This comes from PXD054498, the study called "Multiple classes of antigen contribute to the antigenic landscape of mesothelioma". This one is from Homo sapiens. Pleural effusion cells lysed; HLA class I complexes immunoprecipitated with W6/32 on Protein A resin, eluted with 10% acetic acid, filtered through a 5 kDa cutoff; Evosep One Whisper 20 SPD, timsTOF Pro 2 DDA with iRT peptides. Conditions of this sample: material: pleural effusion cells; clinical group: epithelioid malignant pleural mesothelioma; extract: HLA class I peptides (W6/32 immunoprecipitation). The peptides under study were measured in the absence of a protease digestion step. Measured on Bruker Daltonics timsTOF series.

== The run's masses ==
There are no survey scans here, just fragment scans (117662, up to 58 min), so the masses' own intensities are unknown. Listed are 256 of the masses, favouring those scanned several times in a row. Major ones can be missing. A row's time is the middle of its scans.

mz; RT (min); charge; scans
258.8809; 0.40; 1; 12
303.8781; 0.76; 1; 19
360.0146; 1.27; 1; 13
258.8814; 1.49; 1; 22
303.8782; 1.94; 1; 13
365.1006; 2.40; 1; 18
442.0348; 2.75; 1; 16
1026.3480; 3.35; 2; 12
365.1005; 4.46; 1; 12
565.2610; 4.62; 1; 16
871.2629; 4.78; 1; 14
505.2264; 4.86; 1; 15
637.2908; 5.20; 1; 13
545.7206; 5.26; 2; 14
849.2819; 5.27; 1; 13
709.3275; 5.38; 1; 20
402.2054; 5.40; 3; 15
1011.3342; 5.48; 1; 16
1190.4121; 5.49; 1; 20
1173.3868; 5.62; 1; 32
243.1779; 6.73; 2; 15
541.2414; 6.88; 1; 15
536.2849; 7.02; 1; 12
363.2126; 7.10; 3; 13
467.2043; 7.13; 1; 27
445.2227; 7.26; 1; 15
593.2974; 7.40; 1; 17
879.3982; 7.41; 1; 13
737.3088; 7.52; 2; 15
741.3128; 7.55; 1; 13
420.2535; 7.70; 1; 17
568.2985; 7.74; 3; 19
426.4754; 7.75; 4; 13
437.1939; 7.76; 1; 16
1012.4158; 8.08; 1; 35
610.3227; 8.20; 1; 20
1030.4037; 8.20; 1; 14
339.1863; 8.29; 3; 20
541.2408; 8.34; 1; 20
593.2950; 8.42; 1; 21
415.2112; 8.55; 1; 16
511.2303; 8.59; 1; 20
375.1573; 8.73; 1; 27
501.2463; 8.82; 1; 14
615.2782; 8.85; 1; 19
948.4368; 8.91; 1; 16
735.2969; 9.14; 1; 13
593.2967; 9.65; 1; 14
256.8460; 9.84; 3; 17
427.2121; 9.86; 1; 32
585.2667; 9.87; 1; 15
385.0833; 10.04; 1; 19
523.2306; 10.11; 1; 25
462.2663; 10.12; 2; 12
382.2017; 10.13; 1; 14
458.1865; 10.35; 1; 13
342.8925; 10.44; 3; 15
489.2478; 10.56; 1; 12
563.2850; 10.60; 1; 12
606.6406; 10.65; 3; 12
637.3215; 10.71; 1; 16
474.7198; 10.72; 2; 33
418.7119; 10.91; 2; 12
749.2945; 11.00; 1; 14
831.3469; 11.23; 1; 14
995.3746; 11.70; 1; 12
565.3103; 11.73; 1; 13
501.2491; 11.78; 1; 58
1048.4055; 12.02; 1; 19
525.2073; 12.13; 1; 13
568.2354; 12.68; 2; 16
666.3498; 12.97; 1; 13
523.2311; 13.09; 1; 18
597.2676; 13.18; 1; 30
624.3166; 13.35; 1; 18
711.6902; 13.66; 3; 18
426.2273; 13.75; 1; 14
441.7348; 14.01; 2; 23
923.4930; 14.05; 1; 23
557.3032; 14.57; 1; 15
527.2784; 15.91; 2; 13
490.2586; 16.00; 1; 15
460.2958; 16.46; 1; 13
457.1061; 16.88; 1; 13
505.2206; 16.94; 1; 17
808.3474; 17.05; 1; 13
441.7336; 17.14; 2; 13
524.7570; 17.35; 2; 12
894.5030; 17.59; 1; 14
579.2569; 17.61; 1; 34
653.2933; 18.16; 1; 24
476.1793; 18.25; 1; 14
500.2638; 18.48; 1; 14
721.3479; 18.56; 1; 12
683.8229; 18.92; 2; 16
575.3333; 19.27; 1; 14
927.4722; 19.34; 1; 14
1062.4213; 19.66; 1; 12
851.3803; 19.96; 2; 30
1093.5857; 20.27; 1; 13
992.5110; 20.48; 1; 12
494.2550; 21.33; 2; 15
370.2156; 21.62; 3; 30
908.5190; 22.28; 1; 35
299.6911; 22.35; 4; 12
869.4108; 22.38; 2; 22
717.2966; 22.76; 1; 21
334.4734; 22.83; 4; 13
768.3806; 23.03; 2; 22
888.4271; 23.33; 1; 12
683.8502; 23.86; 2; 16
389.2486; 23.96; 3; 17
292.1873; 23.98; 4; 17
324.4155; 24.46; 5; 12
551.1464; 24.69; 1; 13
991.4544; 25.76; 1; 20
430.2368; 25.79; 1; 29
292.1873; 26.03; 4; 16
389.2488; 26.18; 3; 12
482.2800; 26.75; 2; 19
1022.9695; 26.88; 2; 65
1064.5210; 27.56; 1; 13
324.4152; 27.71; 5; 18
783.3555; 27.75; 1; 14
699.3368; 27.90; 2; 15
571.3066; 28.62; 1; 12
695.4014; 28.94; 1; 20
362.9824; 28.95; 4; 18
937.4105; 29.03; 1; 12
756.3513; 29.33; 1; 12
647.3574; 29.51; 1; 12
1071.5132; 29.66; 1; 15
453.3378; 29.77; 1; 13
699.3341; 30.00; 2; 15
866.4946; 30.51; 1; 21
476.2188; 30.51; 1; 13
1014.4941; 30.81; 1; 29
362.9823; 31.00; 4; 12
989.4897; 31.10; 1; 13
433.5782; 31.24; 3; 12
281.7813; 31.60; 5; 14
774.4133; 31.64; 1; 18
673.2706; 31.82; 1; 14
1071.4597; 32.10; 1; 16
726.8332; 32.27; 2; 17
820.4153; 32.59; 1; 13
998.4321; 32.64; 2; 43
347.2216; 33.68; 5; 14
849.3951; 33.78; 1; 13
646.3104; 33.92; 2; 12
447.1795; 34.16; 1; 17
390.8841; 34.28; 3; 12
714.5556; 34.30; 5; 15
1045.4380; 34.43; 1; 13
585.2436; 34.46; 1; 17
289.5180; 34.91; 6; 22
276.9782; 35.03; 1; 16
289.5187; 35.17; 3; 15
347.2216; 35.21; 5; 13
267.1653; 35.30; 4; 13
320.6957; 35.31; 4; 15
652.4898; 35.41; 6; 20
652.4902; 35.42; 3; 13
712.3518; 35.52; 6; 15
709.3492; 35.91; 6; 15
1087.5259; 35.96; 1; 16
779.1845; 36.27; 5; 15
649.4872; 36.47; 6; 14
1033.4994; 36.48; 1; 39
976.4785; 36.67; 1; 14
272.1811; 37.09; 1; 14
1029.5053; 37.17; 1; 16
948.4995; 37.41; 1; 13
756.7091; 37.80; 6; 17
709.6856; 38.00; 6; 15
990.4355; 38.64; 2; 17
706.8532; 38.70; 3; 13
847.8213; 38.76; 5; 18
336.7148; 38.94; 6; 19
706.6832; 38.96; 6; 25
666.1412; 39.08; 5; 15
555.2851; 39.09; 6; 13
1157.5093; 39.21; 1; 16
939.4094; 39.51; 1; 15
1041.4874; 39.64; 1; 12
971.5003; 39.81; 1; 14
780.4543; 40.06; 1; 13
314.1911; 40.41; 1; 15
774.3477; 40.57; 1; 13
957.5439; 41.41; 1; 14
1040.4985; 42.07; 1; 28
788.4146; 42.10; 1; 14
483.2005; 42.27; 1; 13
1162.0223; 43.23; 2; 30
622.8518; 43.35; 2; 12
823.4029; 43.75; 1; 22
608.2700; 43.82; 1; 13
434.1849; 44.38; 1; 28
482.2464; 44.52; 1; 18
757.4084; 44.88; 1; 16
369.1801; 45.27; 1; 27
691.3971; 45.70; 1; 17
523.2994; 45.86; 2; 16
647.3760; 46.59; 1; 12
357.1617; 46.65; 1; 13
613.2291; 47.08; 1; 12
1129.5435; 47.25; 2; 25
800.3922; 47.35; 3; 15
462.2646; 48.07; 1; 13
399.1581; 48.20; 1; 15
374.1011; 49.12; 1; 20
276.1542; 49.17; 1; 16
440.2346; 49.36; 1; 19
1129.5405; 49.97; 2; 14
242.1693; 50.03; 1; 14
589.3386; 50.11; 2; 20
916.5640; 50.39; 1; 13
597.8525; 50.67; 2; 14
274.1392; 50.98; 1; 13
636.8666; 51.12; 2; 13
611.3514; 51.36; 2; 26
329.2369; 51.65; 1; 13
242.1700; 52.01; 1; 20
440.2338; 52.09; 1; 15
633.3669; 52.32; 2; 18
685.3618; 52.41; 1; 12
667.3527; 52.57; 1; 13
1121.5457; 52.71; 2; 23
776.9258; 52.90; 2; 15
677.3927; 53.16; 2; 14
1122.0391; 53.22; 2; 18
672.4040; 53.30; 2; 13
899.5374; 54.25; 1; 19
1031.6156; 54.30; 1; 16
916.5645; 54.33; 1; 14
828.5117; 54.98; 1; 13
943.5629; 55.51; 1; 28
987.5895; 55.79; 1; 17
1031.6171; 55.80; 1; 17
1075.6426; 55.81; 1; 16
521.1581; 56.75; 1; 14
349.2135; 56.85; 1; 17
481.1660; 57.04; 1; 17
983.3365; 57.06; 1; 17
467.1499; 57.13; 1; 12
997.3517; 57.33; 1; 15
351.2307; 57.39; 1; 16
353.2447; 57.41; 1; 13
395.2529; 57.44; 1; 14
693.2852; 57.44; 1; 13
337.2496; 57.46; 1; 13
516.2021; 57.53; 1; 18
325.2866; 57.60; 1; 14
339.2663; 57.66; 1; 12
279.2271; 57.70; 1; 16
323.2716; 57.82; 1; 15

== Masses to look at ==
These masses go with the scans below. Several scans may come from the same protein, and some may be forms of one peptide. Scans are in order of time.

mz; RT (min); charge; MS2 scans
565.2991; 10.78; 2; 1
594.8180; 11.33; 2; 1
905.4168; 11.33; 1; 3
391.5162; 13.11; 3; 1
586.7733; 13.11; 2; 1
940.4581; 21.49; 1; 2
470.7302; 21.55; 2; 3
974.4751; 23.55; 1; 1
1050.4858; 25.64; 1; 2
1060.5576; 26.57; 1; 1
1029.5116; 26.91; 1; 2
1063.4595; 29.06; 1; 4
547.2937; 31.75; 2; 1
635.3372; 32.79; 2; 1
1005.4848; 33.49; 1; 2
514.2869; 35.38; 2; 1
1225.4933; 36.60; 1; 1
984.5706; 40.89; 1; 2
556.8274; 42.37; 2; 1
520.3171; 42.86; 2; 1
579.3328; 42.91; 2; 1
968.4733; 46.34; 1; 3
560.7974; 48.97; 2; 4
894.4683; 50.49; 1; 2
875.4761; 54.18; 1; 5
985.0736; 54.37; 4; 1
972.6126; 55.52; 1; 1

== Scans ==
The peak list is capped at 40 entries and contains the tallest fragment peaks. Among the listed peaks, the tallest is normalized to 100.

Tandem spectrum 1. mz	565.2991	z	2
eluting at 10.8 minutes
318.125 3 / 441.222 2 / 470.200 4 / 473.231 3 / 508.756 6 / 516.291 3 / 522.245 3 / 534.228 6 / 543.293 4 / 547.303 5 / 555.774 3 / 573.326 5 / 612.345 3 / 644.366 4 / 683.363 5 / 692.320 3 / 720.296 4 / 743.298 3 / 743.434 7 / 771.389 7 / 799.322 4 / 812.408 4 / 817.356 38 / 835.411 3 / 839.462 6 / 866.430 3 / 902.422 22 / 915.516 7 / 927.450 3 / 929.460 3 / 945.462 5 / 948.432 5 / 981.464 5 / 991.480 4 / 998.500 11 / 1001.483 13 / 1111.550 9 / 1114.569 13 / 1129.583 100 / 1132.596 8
What each peak is: none
Match: unassigned

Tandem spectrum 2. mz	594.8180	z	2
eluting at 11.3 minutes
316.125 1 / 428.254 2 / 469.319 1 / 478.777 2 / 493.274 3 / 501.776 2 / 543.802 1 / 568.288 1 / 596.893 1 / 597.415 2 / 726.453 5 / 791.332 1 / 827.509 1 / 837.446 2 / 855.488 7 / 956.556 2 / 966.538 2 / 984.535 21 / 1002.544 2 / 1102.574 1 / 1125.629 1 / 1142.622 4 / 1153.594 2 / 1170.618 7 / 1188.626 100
What each peak is:
y6	791.332
b4	469.319
b5	597.415
b6	726.453
b7	855.488
b7++	428.254
b8	984.535
y2-H2O	316.125
b8-H2O	966.538
a7	827.509
precursor	1188.626
Match: RLKAKEEEW (0.99)

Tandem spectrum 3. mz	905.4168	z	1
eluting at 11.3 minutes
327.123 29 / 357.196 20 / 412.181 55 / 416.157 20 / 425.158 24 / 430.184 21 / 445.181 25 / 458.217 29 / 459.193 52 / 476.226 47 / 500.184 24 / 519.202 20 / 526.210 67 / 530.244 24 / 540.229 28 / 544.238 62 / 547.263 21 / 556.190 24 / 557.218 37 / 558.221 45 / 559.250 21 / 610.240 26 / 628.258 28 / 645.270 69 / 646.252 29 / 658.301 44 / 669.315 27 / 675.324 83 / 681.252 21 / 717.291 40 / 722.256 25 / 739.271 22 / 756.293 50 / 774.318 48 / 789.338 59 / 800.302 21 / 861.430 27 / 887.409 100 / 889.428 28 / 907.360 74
What each peak is:
y4	476.226
y5	547.263
y7	675.324
b5	430.184
b7	645.270
b8	774.318
y4-H2O	458.217
y4-NH3	459.193
y5-NH3	530.244
y7-NH3	658.301
b5-H2O	412.181
b6-H2O	540.229
b7-NH3	628.258
b8-H2O	756.293
precursor-H2O	887.409
Match: TEAGAQSEL (0.99)

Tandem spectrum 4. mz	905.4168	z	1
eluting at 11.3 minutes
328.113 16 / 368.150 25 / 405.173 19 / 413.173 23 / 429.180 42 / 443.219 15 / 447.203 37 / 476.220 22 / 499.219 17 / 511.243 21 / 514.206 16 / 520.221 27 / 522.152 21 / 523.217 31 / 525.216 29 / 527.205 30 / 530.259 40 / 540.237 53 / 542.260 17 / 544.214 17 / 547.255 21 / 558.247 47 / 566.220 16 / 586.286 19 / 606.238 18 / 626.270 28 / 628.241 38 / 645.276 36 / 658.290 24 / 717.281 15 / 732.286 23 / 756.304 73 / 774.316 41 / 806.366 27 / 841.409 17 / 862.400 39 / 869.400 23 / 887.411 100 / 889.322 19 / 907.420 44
Same precursor as scan 3 and at about the same time. The peaks in common include scan 3's b7, b8, y4 and y5.
What each peak is:
y4	476.220
y5	547.255
b6	558.247
b7	645.276
b8	774.316
y6-H2O	586.286
y7-NH3	658.290
b6-H2O	540.237
b7-NH3	628.241
b8-H2O	756.304
precursor-H2O	887.411
Match: TEAGAQSEL (0.98)

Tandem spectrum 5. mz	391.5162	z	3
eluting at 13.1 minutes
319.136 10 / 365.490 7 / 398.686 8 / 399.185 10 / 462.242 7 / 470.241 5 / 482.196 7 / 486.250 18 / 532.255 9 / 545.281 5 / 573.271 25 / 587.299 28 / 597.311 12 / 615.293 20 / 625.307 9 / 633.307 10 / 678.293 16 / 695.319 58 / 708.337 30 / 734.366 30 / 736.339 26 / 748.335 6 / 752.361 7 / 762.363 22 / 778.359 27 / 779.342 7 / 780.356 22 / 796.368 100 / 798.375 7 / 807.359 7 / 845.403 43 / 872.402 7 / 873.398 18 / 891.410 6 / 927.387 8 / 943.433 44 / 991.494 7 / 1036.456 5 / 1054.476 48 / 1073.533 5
What each peak is:
y2	319.136
y3	482.196
y5	695.319
y6	796.368
y6++	398.686
y7	943.433
y5-NH3	678.293
y6-H2O	778.359
y6-NH3	779.342
y8-NH3	1054.476
int(FTGR)	462.242
Match: TQFTGRYHY (0.99)

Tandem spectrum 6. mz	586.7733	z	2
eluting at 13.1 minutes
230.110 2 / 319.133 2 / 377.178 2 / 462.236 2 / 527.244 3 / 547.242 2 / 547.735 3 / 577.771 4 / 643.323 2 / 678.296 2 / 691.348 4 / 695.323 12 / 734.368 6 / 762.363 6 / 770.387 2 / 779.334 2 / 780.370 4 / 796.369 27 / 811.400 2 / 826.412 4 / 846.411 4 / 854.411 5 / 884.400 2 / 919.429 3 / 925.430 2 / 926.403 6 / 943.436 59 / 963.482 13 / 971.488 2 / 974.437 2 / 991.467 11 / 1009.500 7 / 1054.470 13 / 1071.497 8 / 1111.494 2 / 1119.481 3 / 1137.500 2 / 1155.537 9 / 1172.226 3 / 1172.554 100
Same neutral mass as scan 5, in a different charge state and at about the same time. Recurring here: that scan's y5, y6 and y7.
What each peak is:
y5	695.323
y6	796.369
y7	943.436
y8	1071.497
b2	230.110
b3	377.178
b6	691.348
b7	854.411
b8	991.467
y5-NH3	678.296
y6-NH3	779.334
y7-H2O	925.430
y7-NH3	926.403
y8-NH3	1054.470
y8-H2O++	527.244
b8-NH3	974.437
a7	826.412
a8	963.482
precursor-H2O++	577.771
precursor	1172.554
int(FTGR)	462.236
Match: TQFTGRYHY (0.99)

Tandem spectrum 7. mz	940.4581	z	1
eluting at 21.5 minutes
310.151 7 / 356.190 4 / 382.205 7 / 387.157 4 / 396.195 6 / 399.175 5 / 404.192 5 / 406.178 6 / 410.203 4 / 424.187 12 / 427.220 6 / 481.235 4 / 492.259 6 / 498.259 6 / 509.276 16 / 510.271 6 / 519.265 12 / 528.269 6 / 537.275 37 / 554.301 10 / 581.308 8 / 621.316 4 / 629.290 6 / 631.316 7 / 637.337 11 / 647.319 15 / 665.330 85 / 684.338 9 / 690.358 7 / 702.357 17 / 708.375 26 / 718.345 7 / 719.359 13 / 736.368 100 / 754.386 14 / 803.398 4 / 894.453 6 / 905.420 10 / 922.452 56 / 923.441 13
What each peak is:
y3	404.192
y6	631.316
y7	702.357
y8	803.398
b3	310.151
b5	424.187
b6	537.275
b7	665.330
b8	736.368
b5-H2O	406.178
b6-H2O	519.265
b7-H2O	647.319
b8-H2O	718.345
b8-NH3	719.359
a5	396.195
a6	509.276
a7	637.337
a8	708.375
precursor-H2O	922.452
precursor-NH3	923.441
int(GGLQ)	356.190
a6 isotope	510.271
Match: HTAGGLQAW (0.99)

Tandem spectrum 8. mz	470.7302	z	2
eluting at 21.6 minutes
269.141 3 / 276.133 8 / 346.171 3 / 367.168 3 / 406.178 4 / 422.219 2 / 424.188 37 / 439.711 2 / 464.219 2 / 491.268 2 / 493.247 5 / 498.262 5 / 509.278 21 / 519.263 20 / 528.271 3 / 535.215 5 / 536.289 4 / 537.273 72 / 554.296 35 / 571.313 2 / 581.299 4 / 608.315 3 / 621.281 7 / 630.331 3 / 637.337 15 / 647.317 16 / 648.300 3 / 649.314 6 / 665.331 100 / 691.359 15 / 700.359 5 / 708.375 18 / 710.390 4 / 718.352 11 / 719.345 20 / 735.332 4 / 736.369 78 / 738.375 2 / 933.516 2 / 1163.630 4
The same neutral mass as scan 7, at another charge and at about the same time. The peaks in common include scan 7's b5, b6, b7 and b8.
What each peak is:
y2	276.133
b4	367.168
b5	424.188
b6	537.273
b6++	269.141
b7	665.331
b8	736.369
b5-H2O	406.178
b6-H2O	519.263
b7-H2O	647.317
b7-NH3	648.300
b8-H2O	718.352
b8-NH3	719.345
a6	509.278
a7	637.337
a8	708.375
Match: HTAGGLQAW (0.99)

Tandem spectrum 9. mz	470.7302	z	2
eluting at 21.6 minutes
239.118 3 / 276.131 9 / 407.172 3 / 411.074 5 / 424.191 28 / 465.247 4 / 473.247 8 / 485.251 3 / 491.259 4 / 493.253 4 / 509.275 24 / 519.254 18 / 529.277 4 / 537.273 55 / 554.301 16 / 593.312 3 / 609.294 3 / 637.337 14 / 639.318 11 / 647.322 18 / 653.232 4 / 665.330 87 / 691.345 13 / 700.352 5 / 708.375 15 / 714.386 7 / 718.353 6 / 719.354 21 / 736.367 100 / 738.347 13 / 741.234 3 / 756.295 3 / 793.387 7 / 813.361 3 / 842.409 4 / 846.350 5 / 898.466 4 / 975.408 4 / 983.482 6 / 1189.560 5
Same precursor as scan 8 and at about the same time. Shared peaks include scan 8's b5, b6, b7, b8 and y2.
What each peak is:
y2	276.131
b5	424.191
b6	537.273
b7	665.330
b8	736.367
b7-H2O	647.322
b8-H2O	718.353
a6	509.275
a7	637.337
a8	708.375
Match: HTAGGLQAW (0.99)

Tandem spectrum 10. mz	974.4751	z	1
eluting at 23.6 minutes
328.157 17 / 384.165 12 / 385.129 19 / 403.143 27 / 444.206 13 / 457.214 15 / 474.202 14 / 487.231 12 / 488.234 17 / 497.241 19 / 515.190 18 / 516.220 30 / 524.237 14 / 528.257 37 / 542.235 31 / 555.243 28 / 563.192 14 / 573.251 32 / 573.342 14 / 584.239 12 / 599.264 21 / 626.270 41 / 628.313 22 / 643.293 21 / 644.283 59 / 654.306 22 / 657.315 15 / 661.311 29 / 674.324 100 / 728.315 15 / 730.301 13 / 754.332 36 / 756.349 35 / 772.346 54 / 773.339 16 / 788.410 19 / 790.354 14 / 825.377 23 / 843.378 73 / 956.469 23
What each peak is:
b4	403.143
b5	516.220
b6	573.251
b7	644.283
b8	772.346
b9	843.378
b6-H2O	555.243
b7-H2O	626.270
b8-H2O	754.332
b9-H2O	825.377
a5	488.234
precursor-H2O	956.469
int(GAQA)	328.157
b8 isotope	773.339
Match: AEDSLGAQAL (0.90) or AAATEEAQAL (0.05)
More than one peptide fits the precursor and some of the fragments.

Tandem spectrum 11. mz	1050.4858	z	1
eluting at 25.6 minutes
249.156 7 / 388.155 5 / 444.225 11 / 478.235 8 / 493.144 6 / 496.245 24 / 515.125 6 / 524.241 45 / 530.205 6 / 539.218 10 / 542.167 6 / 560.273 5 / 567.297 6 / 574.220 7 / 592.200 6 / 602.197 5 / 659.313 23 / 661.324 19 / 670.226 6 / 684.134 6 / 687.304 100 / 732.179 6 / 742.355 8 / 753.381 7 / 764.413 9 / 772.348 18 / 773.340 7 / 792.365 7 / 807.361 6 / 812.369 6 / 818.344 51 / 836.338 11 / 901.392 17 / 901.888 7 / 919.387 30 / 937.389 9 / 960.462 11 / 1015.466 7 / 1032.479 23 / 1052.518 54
What each peak is:
y7	836.338
y8	937.389
b5	524.241
b6	687.304
b7	818.344
b8	919.387
b8-H2O	901.392
a5	496.245
a6	659.313
precursor-H2O	1032.479
Match: LTDGHYMTL (0.99)

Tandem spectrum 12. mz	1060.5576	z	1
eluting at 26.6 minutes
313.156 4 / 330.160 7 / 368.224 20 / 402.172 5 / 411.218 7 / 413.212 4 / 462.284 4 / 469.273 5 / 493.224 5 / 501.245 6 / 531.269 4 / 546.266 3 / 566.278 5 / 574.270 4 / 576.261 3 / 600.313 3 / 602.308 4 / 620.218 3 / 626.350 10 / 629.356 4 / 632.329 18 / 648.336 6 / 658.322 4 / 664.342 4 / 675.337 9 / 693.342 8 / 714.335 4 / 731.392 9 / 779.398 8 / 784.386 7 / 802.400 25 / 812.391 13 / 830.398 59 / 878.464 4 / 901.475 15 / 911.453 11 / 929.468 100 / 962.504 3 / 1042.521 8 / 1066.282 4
What each peak is:
y3	368.224
y4	469.273
y5	632.329
y6	731.392
b3	330.160
b6	693.342
b7	830.398
b8	929.468
b4-H2O	411.218
b5-H2O	574.270
b6-H2O	675.337
b7-H2O	812.391
b8-H2O	911.453
a7	802.400
a8	901.475
precursor-H2O	1042.521
int(YTH)	402.172
int(ETVY)	493.224
int(VYTH)	501.245
Match: VETVYTHVL (0.99)

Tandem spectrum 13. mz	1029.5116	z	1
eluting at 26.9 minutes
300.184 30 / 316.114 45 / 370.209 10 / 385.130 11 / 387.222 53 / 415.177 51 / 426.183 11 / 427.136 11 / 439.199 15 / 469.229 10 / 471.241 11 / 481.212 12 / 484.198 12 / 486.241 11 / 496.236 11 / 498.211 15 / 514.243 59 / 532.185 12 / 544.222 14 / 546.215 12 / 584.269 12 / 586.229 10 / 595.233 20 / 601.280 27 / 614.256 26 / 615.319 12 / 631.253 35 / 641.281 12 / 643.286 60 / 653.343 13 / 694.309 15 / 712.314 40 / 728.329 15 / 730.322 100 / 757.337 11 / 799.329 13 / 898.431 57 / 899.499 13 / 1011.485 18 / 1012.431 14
What each peak is:
y3	300.184
y4	387.222
y6	615.319
b3	316.114
b4	415.177
b5	514.243
b6	643.286
b7	730.322
b9	898.431
b5-H2O	496.236
b7-H2O	712.314
precursor-H2O	1011.485
Match: GEEVVESPAL (0.99)

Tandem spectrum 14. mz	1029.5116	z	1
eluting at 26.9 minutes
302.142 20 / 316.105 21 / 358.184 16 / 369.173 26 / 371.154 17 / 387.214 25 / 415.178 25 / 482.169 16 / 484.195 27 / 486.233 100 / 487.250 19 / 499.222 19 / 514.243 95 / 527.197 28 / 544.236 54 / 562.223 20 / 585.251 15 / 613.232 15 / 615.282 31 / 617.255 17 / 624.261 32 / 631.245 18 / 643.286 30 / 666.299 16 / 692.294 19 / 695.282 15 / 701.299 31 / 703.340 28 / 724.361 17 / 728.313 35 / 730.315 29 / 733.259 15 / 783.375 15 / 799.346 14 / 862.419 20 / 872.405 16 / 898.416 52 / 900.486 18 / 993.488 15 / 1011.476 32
Same precursor as scan 13 and at about the same time. Recurring here: that scan's b3, b4, b5, b6, b7, b9 and y4.
What each peak is:
y4	387.214
b3	316.105
b4	415.178
b5	514.243
b6	643.286
b7	730.315
b9	898.416
a6	615.282
precursor-H2O	1011.476
Match: GEEVVESPAL (0.99)

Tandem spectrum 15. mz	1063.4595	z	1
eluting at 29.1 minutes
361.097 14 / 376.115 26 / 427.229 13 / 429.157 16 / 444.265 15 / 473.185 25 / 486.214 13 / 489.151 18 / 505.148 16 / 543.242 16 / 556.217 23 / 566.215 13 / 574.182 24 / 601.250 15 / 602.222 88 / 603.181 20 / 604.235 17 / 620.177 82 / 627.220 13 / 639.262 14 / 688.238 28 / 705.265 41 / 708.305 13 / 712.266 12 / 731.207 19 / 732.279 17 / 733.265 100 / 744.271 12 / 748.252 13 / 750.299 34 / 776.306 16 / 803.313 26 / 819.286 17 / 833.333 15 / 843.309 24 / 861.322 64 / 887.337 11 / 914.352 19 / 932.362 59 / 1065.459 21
What each peak is:
b3	376.115
b4	505.148
b5	620.177
b6	733.265
b7	861.322
b8	932.362
b7-H2O	843.309
b8-H2O	914.352
a6	705.265
a7	833.333
int(DEDL)	473.185
int(EDLQ)	486.214
Match: MEDEDLQAL (0.99)

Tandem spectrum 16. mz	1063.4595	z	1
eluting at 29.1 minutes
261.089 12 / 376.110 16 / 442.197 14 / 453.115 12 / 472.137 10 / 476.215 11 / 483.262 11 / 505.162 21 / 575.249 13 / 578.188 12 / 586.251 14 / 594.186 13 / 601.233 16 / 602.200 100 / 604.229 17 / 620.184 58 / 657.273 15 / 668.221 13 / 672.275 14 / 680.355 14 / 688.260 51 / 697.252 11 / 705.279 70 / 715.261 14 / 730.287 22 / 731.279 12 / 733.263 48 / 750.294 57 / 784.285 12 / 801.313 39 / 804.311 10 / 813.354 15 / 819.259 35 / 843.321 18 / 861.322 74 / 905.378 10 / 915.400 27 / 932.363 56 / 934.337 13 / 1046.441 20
The same precursor as scan 15 and at about the same time. Recurring here: scan 15's b3, b5, b6, b7 and b8.
What each peak is:
b2	261.089
b3	376.110
b4	505.162
b5	620.184
b6	733.263
b7	861.322
b8	932.363
y8-NH3	915.400
b6-H2O	715.261
b7-H2O	843.321
a6	705.279
precursor-NH3	1046.441
Match: MEDEDLQAL (0.99)

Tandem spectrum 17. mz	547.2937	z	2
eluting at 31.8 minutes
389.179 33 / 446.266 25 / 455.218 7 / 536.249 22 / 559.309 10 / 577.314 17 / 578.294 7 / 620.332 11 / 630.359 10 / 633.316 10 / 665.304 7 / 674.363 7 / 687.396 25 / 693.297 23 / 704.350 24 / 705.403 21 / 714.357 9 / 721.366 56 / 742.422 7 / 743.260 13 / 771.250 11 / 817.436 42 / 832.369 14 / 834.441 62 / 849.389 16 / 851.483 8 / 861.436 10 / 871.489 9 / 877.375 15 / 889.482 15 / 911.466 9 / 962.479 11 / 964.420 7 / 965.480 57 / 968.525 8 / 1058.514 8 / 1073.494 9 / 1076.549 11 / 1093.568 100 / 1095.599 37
What each peak is:
y3	389.179
y4	536.249
y6	721.366
y7	834.441
y8	965.480
b6	705.403
b8	889.482
y6-NH3	704.350
y7-NH3	817.436
b6-H2O	687.396
b8-H2O	871.489
precursor	1093.568
int(IGKF)	446.266
Match: KMIGKFPSW (0.99)

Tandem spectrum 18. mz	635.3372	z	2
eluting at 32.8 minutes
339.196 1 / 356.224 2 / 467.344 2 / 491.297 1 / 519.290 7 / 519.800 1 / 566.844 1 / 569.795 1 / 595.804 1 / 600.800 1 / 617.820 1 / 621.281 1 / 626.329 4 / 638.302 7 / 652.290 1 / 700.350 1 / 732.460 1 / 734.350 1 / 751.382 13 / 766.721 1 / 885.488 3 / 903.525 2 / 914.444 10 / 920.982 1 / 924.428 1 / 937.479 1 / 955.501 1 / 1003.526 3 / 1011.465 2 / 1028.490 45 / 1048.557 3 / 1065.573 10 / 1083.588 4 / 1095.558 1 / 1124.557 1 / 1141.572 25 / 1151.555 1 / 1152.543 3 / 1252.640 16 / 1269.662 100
What each peak is:
y4	638.302
y5	751.382
y6	914.444
y7	1028.490
y8	1141.572
b3	356.224
b4	519.290
b8	1065.573
y4-NH3	621.281
y5-NH3	734.350
y7-NH3	1011.465
y8-NH3	1124.557
b3-NH3	339.196
b7-NH3	885.488
b8-NH3	1048.557
a4	491.297
precursor-H2O++	626.329
precursor	1269.662
Match: KLNYLRNYW (0.99)

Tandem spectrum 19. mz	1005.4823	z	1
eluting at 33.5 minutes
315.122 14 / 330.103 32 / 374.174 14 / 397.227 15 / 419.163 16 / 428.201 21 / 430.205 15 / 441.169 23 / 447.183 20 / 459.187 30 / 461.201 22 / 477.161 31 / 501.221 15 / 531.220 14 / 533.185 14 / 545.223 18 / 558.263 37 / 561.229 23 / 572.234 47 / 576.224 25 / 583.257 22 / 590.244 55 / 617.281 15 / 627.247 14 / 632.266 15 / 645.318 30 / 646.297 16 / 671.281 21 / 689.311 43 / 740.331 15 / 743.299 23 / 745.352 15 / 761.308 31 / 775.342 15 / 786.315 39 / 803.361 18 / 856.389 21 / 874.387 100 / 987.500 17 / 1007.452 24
What each peak is:
b3	374.174
b4	461.201
b5	590.244
b6	689.311
b7	803.361
b8	874.387
y7-H2O	745.352
b5-H2O	572.234
b7-NH3	786.315
b8-H2O	856.389
int(MSEV)	447.183
int(EMSE)	477.161
Match: IEMSEVNAL (0.99)

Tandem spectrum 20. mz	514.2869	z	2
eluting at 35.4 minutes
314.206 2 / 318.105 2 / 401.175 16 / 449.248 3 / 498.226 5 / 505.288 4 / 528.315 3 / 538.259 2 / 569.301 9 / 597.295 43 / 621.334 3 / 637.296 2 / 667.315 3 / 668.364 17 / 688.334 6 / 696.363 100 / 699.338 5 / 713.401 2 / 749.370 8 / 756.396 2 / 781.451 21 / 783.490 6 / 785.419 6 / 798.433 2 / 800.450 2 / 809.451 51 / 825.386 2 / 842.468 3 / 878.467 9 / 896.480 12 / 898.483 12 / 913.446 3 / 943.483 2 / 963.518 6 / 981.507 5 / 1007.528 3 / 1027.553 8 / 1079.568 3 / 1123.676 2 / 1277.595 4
What each peak is:
b3	401.175
b4	498.226
b5	597.295
b6	696.363
b7	809.451
b8	896.480
y3-H2O	314.206
b8-H2O	878.467
a5	569.301
a6	668.364
a7	781.451
precursor-H2O++	505.288
Match: REDPVVLSI (0.99)

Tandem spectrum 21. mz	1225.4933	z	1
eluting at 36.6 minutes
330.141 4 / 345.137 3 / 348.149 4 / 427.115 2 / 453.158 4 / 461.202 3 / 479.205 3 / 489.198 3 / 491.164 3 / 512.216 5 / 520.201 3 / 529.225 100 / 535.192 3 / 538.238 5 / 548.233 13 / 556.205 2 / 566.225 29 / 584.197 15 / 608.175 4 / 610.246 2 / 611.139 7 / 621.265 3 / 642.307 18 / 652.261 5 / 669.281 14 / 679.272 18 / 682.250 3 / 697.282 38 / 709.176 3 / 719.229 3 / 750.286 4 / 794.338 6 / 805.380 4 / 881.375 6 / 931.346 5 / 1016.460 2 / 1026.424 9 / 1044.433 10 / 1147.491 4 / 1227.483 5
What each peak is:
y2	345.137
y4	529.225
y5	642.307
y6	805.380
b5	584.197
b6	697.282
b7	794.338
b8	881.375
b9	1044.433
b6-H2O	679.272
b9-H2O	1026.424
a5	556.205
a6	669.281
int(PSY-H2O)	330.141
int(PSY)	348.149
int(SDSY)	453.158
int(DSYL)	479.205
Match: MSDSYLPSYY (0.99)

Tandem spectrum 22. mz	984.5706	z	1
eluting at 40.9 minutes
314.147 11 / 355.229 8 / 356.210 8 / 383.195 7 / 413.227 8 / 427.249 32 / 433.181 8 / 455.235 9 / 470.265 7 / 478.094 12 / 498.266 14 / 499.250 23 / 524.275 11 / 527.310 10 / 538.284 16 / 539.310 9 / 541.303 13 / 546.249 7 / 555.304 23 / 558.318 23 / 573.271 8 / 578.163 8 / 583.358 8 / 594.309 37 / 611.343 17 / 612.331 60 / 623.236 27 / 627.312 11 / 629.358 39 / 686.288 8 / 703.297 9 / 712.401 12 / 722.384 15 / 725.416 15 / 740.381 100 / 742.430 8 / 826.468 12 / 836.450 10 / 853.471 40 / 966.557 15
What each peak is:
y5	558.318
y6	629.358
y7	742.430
b3	356.210
b4	427.249
b5	555.304
b6	612.331
b7	740.381
b8	853.471
y3-H2O	355.229
y4-NH3	413.227
y5-NH3	541.303
y7-NH3	725.416
b5-NH3	538.284
b6-H2O	594.309
b7-H2O	722.384
b8-NH3	836.450
a5	527.310
precursor-H2O	966.557
int(QGQ)	314.147
Match: LEIAQGQIL (0.90) or ILEAAGGQII (0.05)
More than one peptide fits the precursor and some of the fragments.

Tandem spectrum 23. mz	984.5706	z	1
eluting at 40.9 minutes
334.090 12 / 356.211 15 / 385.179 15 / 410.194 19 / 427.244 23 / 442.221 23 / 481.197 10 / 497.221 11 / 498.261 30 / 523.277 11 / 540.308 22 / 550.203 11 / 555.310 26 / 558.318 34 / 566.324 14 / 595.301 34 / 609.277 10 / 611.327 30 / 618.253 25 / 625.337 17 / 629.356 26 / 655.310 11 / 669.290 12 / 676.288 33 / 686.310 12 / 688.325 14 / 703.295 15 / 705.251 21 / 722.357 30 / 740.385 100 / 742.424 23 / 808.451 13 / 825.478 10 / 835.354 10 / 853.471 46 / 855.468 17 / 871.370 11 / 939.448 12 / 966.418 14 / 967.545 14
Same precursor as scan 22 and at about the same time. Recurring here: scan 22's b3, b4, b5, b7, b8, y5, y6 and y7.
What each peak is:
y5	558.318
y6	629.356
y7	742.424
b3	356.211
b4	427.244
b5	555.310
b7	740.385
b8	853.471
b6-NH3	595.301
b7-H2O	722.357
a8	825.478
precursor-NH3	967.545
int(AQGQ)	385.179
int(EIAQ)	442.221
Match: LEIAQGQIL (0.90) or ILEAAGGQII (0.10)
More than one peptide fits the precursor and some of the fragments.

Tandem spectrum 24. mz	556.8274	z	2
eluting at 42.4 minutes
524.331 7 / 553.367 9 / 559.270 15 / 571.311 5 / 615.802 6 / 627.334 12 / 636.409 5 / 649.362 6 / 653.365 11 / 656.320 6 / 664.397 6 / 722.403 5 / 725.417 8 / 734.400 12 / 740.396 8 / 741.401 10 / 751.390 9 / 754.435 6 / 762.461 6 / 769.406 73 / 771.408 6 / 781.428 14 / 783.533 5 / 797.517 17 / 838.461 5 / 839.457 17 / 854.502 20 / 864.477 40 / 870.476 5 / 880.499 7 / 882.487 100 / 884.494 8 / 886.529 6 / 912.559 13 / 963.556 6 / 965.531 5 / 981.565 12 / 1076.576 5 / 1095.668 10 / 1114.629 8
What each peak is:
y7	783.533
y8	912.559
b5	559.270
b6	656.320
b7	769.406
b8	882.487
b9	981.565
b7-H2O	751.390
b8-H2O	864.477
b9-H2O	963.556
a7	741.401
a8	854.502
Match: AEEKTPLLVL (0.99)

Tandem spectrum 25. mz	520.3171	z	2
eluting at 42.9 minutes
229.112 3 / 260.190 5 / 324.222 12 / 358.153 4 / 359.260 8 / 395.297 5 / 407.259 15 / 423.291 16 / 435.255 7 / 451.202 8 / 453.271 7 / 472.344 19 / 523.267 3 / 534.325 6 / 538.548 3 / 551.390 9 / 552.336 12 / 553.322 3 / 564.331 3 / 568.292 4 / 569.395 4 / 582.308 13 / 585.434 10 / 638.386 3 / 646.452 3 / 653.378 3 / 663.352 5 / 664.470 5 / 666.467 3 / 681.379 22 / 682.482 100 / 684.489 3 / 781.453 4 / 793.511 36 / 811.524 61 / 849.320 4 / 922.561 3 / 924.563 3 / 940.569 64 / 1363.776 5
What each peak is:
y2	260.190
y3	359.260
y4	472.344
y5	585.434
y6	682.482
y7	811.524
y8	940.569
b2	229.112
b3	358.153
b5	568.292
b6	681.379
y7-H2O	793.511
y8-H2O	922.561
b6-H2O	663.352
a6	653.378
int(PLL)	324.222
int(PLLV)	423.291
int(EPLL)	453.271
int(PLLVK)	551.390
Match: VEEPLLVKL (0.99)

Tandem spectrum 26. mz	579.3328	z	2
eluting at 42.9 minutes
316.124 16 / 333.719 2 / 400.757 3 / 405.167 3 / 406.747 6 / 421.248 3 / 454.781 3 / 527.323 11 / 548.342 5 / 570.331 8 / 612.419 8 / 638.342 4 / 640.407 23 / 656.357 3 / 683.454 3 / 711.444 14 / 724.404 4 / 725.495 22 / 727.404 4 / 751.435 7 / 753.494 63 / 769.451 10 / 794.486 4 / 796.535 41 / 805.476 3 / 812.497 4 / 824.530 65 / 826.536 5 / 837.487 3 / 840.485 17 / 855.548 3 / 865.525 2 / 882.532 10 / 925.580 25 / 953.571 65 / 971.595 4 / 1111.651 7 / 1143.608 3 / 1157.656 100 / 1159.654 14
What each peak is:
y3	405.167
b4	527.323
b5	640.407
b6	753.494
b7	824.530
b8	953.571
y2-H2O	316.124
a5	612.419
a6	725.495
a7	796.535
a8	925.580
precursor-H2O++	570.331
precursor	1157.656
Match: RLKELLAEW (0.99)

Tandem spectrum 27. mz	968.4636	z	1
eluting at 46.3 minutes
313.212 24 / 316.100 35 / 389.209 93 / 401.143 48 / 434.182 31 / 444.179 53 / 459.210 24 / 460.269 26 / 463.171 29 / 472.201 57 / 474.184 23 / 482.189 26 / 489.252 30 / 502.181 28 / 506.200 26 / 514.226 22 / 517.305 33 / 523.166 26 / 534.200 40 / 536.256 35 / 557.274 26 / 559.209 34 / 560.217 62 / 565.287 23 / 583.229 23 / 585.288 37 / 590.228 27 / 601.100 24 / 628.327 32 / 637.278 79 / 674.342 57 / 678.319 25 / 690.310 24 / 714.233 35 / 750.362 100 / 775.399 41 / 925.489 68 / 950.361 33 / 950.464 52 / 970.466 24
What each peak is:
y6	637.278
y7	750.362
b4	389.209
b7	674.342
y4-H2O	463.171
precursor-H2O	950.464
Match: FAIGVGEEF (0.90)

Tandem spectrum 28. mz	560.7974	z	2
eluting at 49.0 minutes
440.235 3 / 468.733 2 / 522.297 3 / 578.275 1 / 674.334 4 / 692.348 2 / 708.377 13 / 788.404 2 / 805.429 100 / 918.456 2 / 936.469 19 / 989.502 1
What each peak is:
y4	522.297
y5	708.377
y6	805.429
y7	936.469
y7++	468.733
b7	918.456
b8	989.502
y6-NH3	788.404
int(PWR)	440.235
int(PWRYA)	674.334
Match: ALMPWRYAL (0.99)

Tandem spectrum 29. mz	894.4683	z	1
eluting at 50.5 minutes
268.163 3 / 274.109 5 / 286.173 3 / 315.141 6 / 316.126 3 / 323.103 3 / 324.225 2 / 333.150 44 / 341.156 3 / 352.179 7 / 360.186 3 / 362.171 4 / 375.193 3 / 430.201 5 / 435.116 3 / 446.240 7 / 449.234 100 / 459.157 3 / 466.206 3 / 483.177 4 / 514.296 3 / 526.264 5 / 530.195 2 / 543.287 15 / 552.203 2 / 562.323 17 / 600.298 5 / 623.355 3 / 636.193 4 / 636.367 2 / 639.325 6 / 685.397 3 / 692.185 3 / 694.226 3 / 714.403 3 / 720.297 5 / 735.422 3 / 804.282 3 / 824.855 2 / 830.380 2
What each peak is:
y3	352.179
y4	449.234
y5	562.323
b3	333.150
b4	446.240
b5	543.287
b5-NH3	526.264
b6-NH3	639.325
int(PLG)	268.163
int(LPL)	324.225
Match: NAFLPLGY (0.90)

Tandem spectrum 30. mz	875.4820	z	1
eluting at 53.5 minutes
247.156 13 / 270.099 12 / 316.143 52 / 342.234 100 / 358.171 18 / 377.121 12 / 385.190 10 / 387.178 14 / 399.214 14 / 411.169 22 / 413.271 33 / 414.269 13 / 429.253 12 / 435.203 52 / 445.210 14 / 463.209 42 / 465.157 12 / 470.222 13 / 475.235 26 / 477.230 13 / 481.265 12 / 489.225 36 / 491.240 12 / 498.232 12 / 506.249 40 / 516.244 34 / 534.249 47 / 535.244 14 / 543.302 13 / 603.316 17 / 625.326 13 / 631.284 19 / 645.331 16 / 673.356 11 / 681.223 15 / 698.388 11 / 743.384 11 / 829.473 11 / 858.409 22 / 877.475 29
What each peak is:
y3	342.234
y4	413.271
b3	316.143
b4	463.209
b5	534.249
b6	631.284
b4-H2O	445.210
b5-H2O	516.244
a5	506.249
y4 isotope	414.269
b5 isotope	535.244
Match: SEVFAPLL (0.98)

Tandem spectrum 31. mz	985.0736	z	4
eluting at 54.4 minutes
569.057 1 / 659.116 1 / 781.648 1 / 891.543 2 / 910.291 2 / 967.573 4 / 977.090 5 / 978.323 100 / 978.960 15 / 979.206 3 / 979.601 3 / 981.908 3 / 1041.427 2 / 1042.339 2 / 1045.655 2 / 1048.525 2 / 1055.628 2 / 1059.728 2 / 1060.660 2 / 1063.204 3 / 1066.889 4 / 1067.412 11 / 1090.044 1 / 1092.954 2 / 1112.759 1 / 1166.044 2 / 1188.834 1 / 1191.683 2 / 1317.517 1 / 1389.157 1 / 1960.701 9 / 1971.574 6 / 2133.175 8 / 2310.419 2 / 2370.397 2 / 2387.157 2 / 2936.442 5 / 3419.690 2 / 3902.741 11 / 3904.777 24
What each peak is: none
Match: none found

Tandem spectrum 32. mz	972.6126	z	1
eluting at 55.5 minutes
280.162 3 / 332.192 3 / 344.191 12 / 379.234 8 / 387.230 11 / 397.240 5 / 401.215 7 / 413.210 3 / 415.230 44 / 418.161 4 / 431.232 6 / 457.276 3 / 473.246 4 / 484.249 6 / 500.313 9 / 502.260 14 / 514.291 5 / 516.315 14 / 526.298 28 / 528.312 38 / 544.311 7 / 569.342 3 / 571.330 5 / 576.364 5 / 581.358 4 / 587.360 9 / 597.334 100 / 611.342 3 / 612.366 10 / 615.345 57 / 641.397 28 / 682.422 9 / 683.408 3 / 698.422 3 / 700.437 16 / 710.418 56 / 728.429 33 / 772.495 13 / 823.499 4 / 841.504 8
What each peak is:
y5	576.364
y7	772.495
b4	397.240
b5	544.311
b6	615.345
b7	728.429
b8	841.504
b4-H2O	379.234
b5-H2O	526.298
b6-H2O	597.334
b7-H2O	710.418
b8-H2O	823.499
a5	516.315
a7	700.437
int(FAI)	332.192
int(PVF)	344.191
int(PVFA)	415.230
int(LPVF)	457.276
int(PVFAI)	528.312
int(PVFAII)	641.397
Match: SLPVFAIIL (0.99)

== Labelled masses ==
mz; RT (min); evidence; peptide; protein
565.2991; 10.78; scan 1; not assigned; -
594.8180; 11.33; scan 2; RLKAKEEEW; SIN3B
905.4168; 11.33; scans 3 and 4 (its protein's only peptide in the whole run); TEAGAQSEL; PDIA6 (rests on one peptide)
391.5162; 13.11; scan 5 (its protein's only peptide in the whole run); TQFTGRYHY; NAXE (rests on one peptide)
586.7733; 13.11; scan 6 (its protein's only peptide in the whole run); TQFTGRYHY; NAXE (rests on one peptide)
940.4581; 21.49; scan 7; HTAGGLQAW; UPK3B
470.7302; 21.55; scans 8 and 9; HTAGGLQAW; UPK3B
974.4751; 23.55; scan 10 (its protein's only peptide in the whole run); AEDSLGAQAL; ANKRD16 (rests on one peptide)
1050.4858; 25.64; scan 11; LTDGHYMTL; UPK3B (or a close relative)
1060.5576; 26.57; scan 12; VETVYTHVL; RPN1
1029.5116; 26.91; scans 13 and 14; GEEVVESPAL; OBSL1
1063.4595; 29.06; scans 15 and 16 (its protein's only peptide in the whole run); MEDEDLQAL; SEC23A (rests on one peptide)
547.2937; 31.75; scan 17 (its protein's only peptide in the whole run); KMIGKFPSW; TANC2 (rests on one peptide)
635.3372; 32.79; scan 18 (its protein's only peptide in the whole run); KLNYLRNYW; ERN1 (rests on one peptide)
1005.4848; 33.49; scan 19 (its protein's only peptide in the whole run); IEMSEVNAL; PEX2 (rests on one peptide)
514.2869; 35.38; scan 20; REDPVVLSI; MST1R
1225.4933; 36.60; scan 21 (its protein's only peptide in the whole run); MSDSYLPSYY; YTHDF2 (rests on one peptide)
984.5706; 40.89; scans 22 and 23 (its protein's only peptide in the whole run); LEIAQGQIL; MACO1 (rests on one peptide)
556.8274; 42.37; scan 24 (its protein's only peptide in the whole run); AEEKTPLLVL; TOR4A (rests on one peptide)
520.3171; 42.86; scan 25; VEEPLLVKL; OBSL1
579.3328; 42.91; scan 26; RLKELLAEW; TMC6
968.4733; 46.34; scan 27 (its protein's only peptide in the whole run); FAIGVGEEF; ITGAE (rests on one peptide)
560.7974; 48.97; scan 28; ALMPWRYAL; TMC6
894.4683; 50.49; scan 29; NAFLPLGY; SIN3B
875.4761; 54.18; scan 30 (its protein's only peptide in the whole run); SEVFAPLL; E2F4 (rests on one peptide)
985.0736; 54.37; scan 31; not assigned; -
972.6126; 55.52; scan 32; SLPVFAIIL; VSIG4

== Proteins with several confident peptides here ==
- Scans 2 and 29: 2 peptides of Paired amphipathic helix protein Sin3b (SIN3B, O75182). These scans cover residues 101-108 and 573-581 of its 1162 residues.
- Scans 7, 8, 9 and 11: 2 peptides of Uroplakin-3b (UPK3B, Q9BT76). These scans cover residues 154-162 and 287-295 of its 320 residues. 1 of the peptides could also come from a close relative.
- Scans 13, 14 and 25: 2 peptides of Obscurin-like protein 1 (OBSL1, O75147). These scans cover residues 935-944 and 1354-1362 of its 1896 residues.
- Scans 26 and 28: 2 peptides of Transmembrane channel-like protein 6 (TMC6, Q7Z403). These scans cover residues 226-234 and 407-415 of its 805 residues.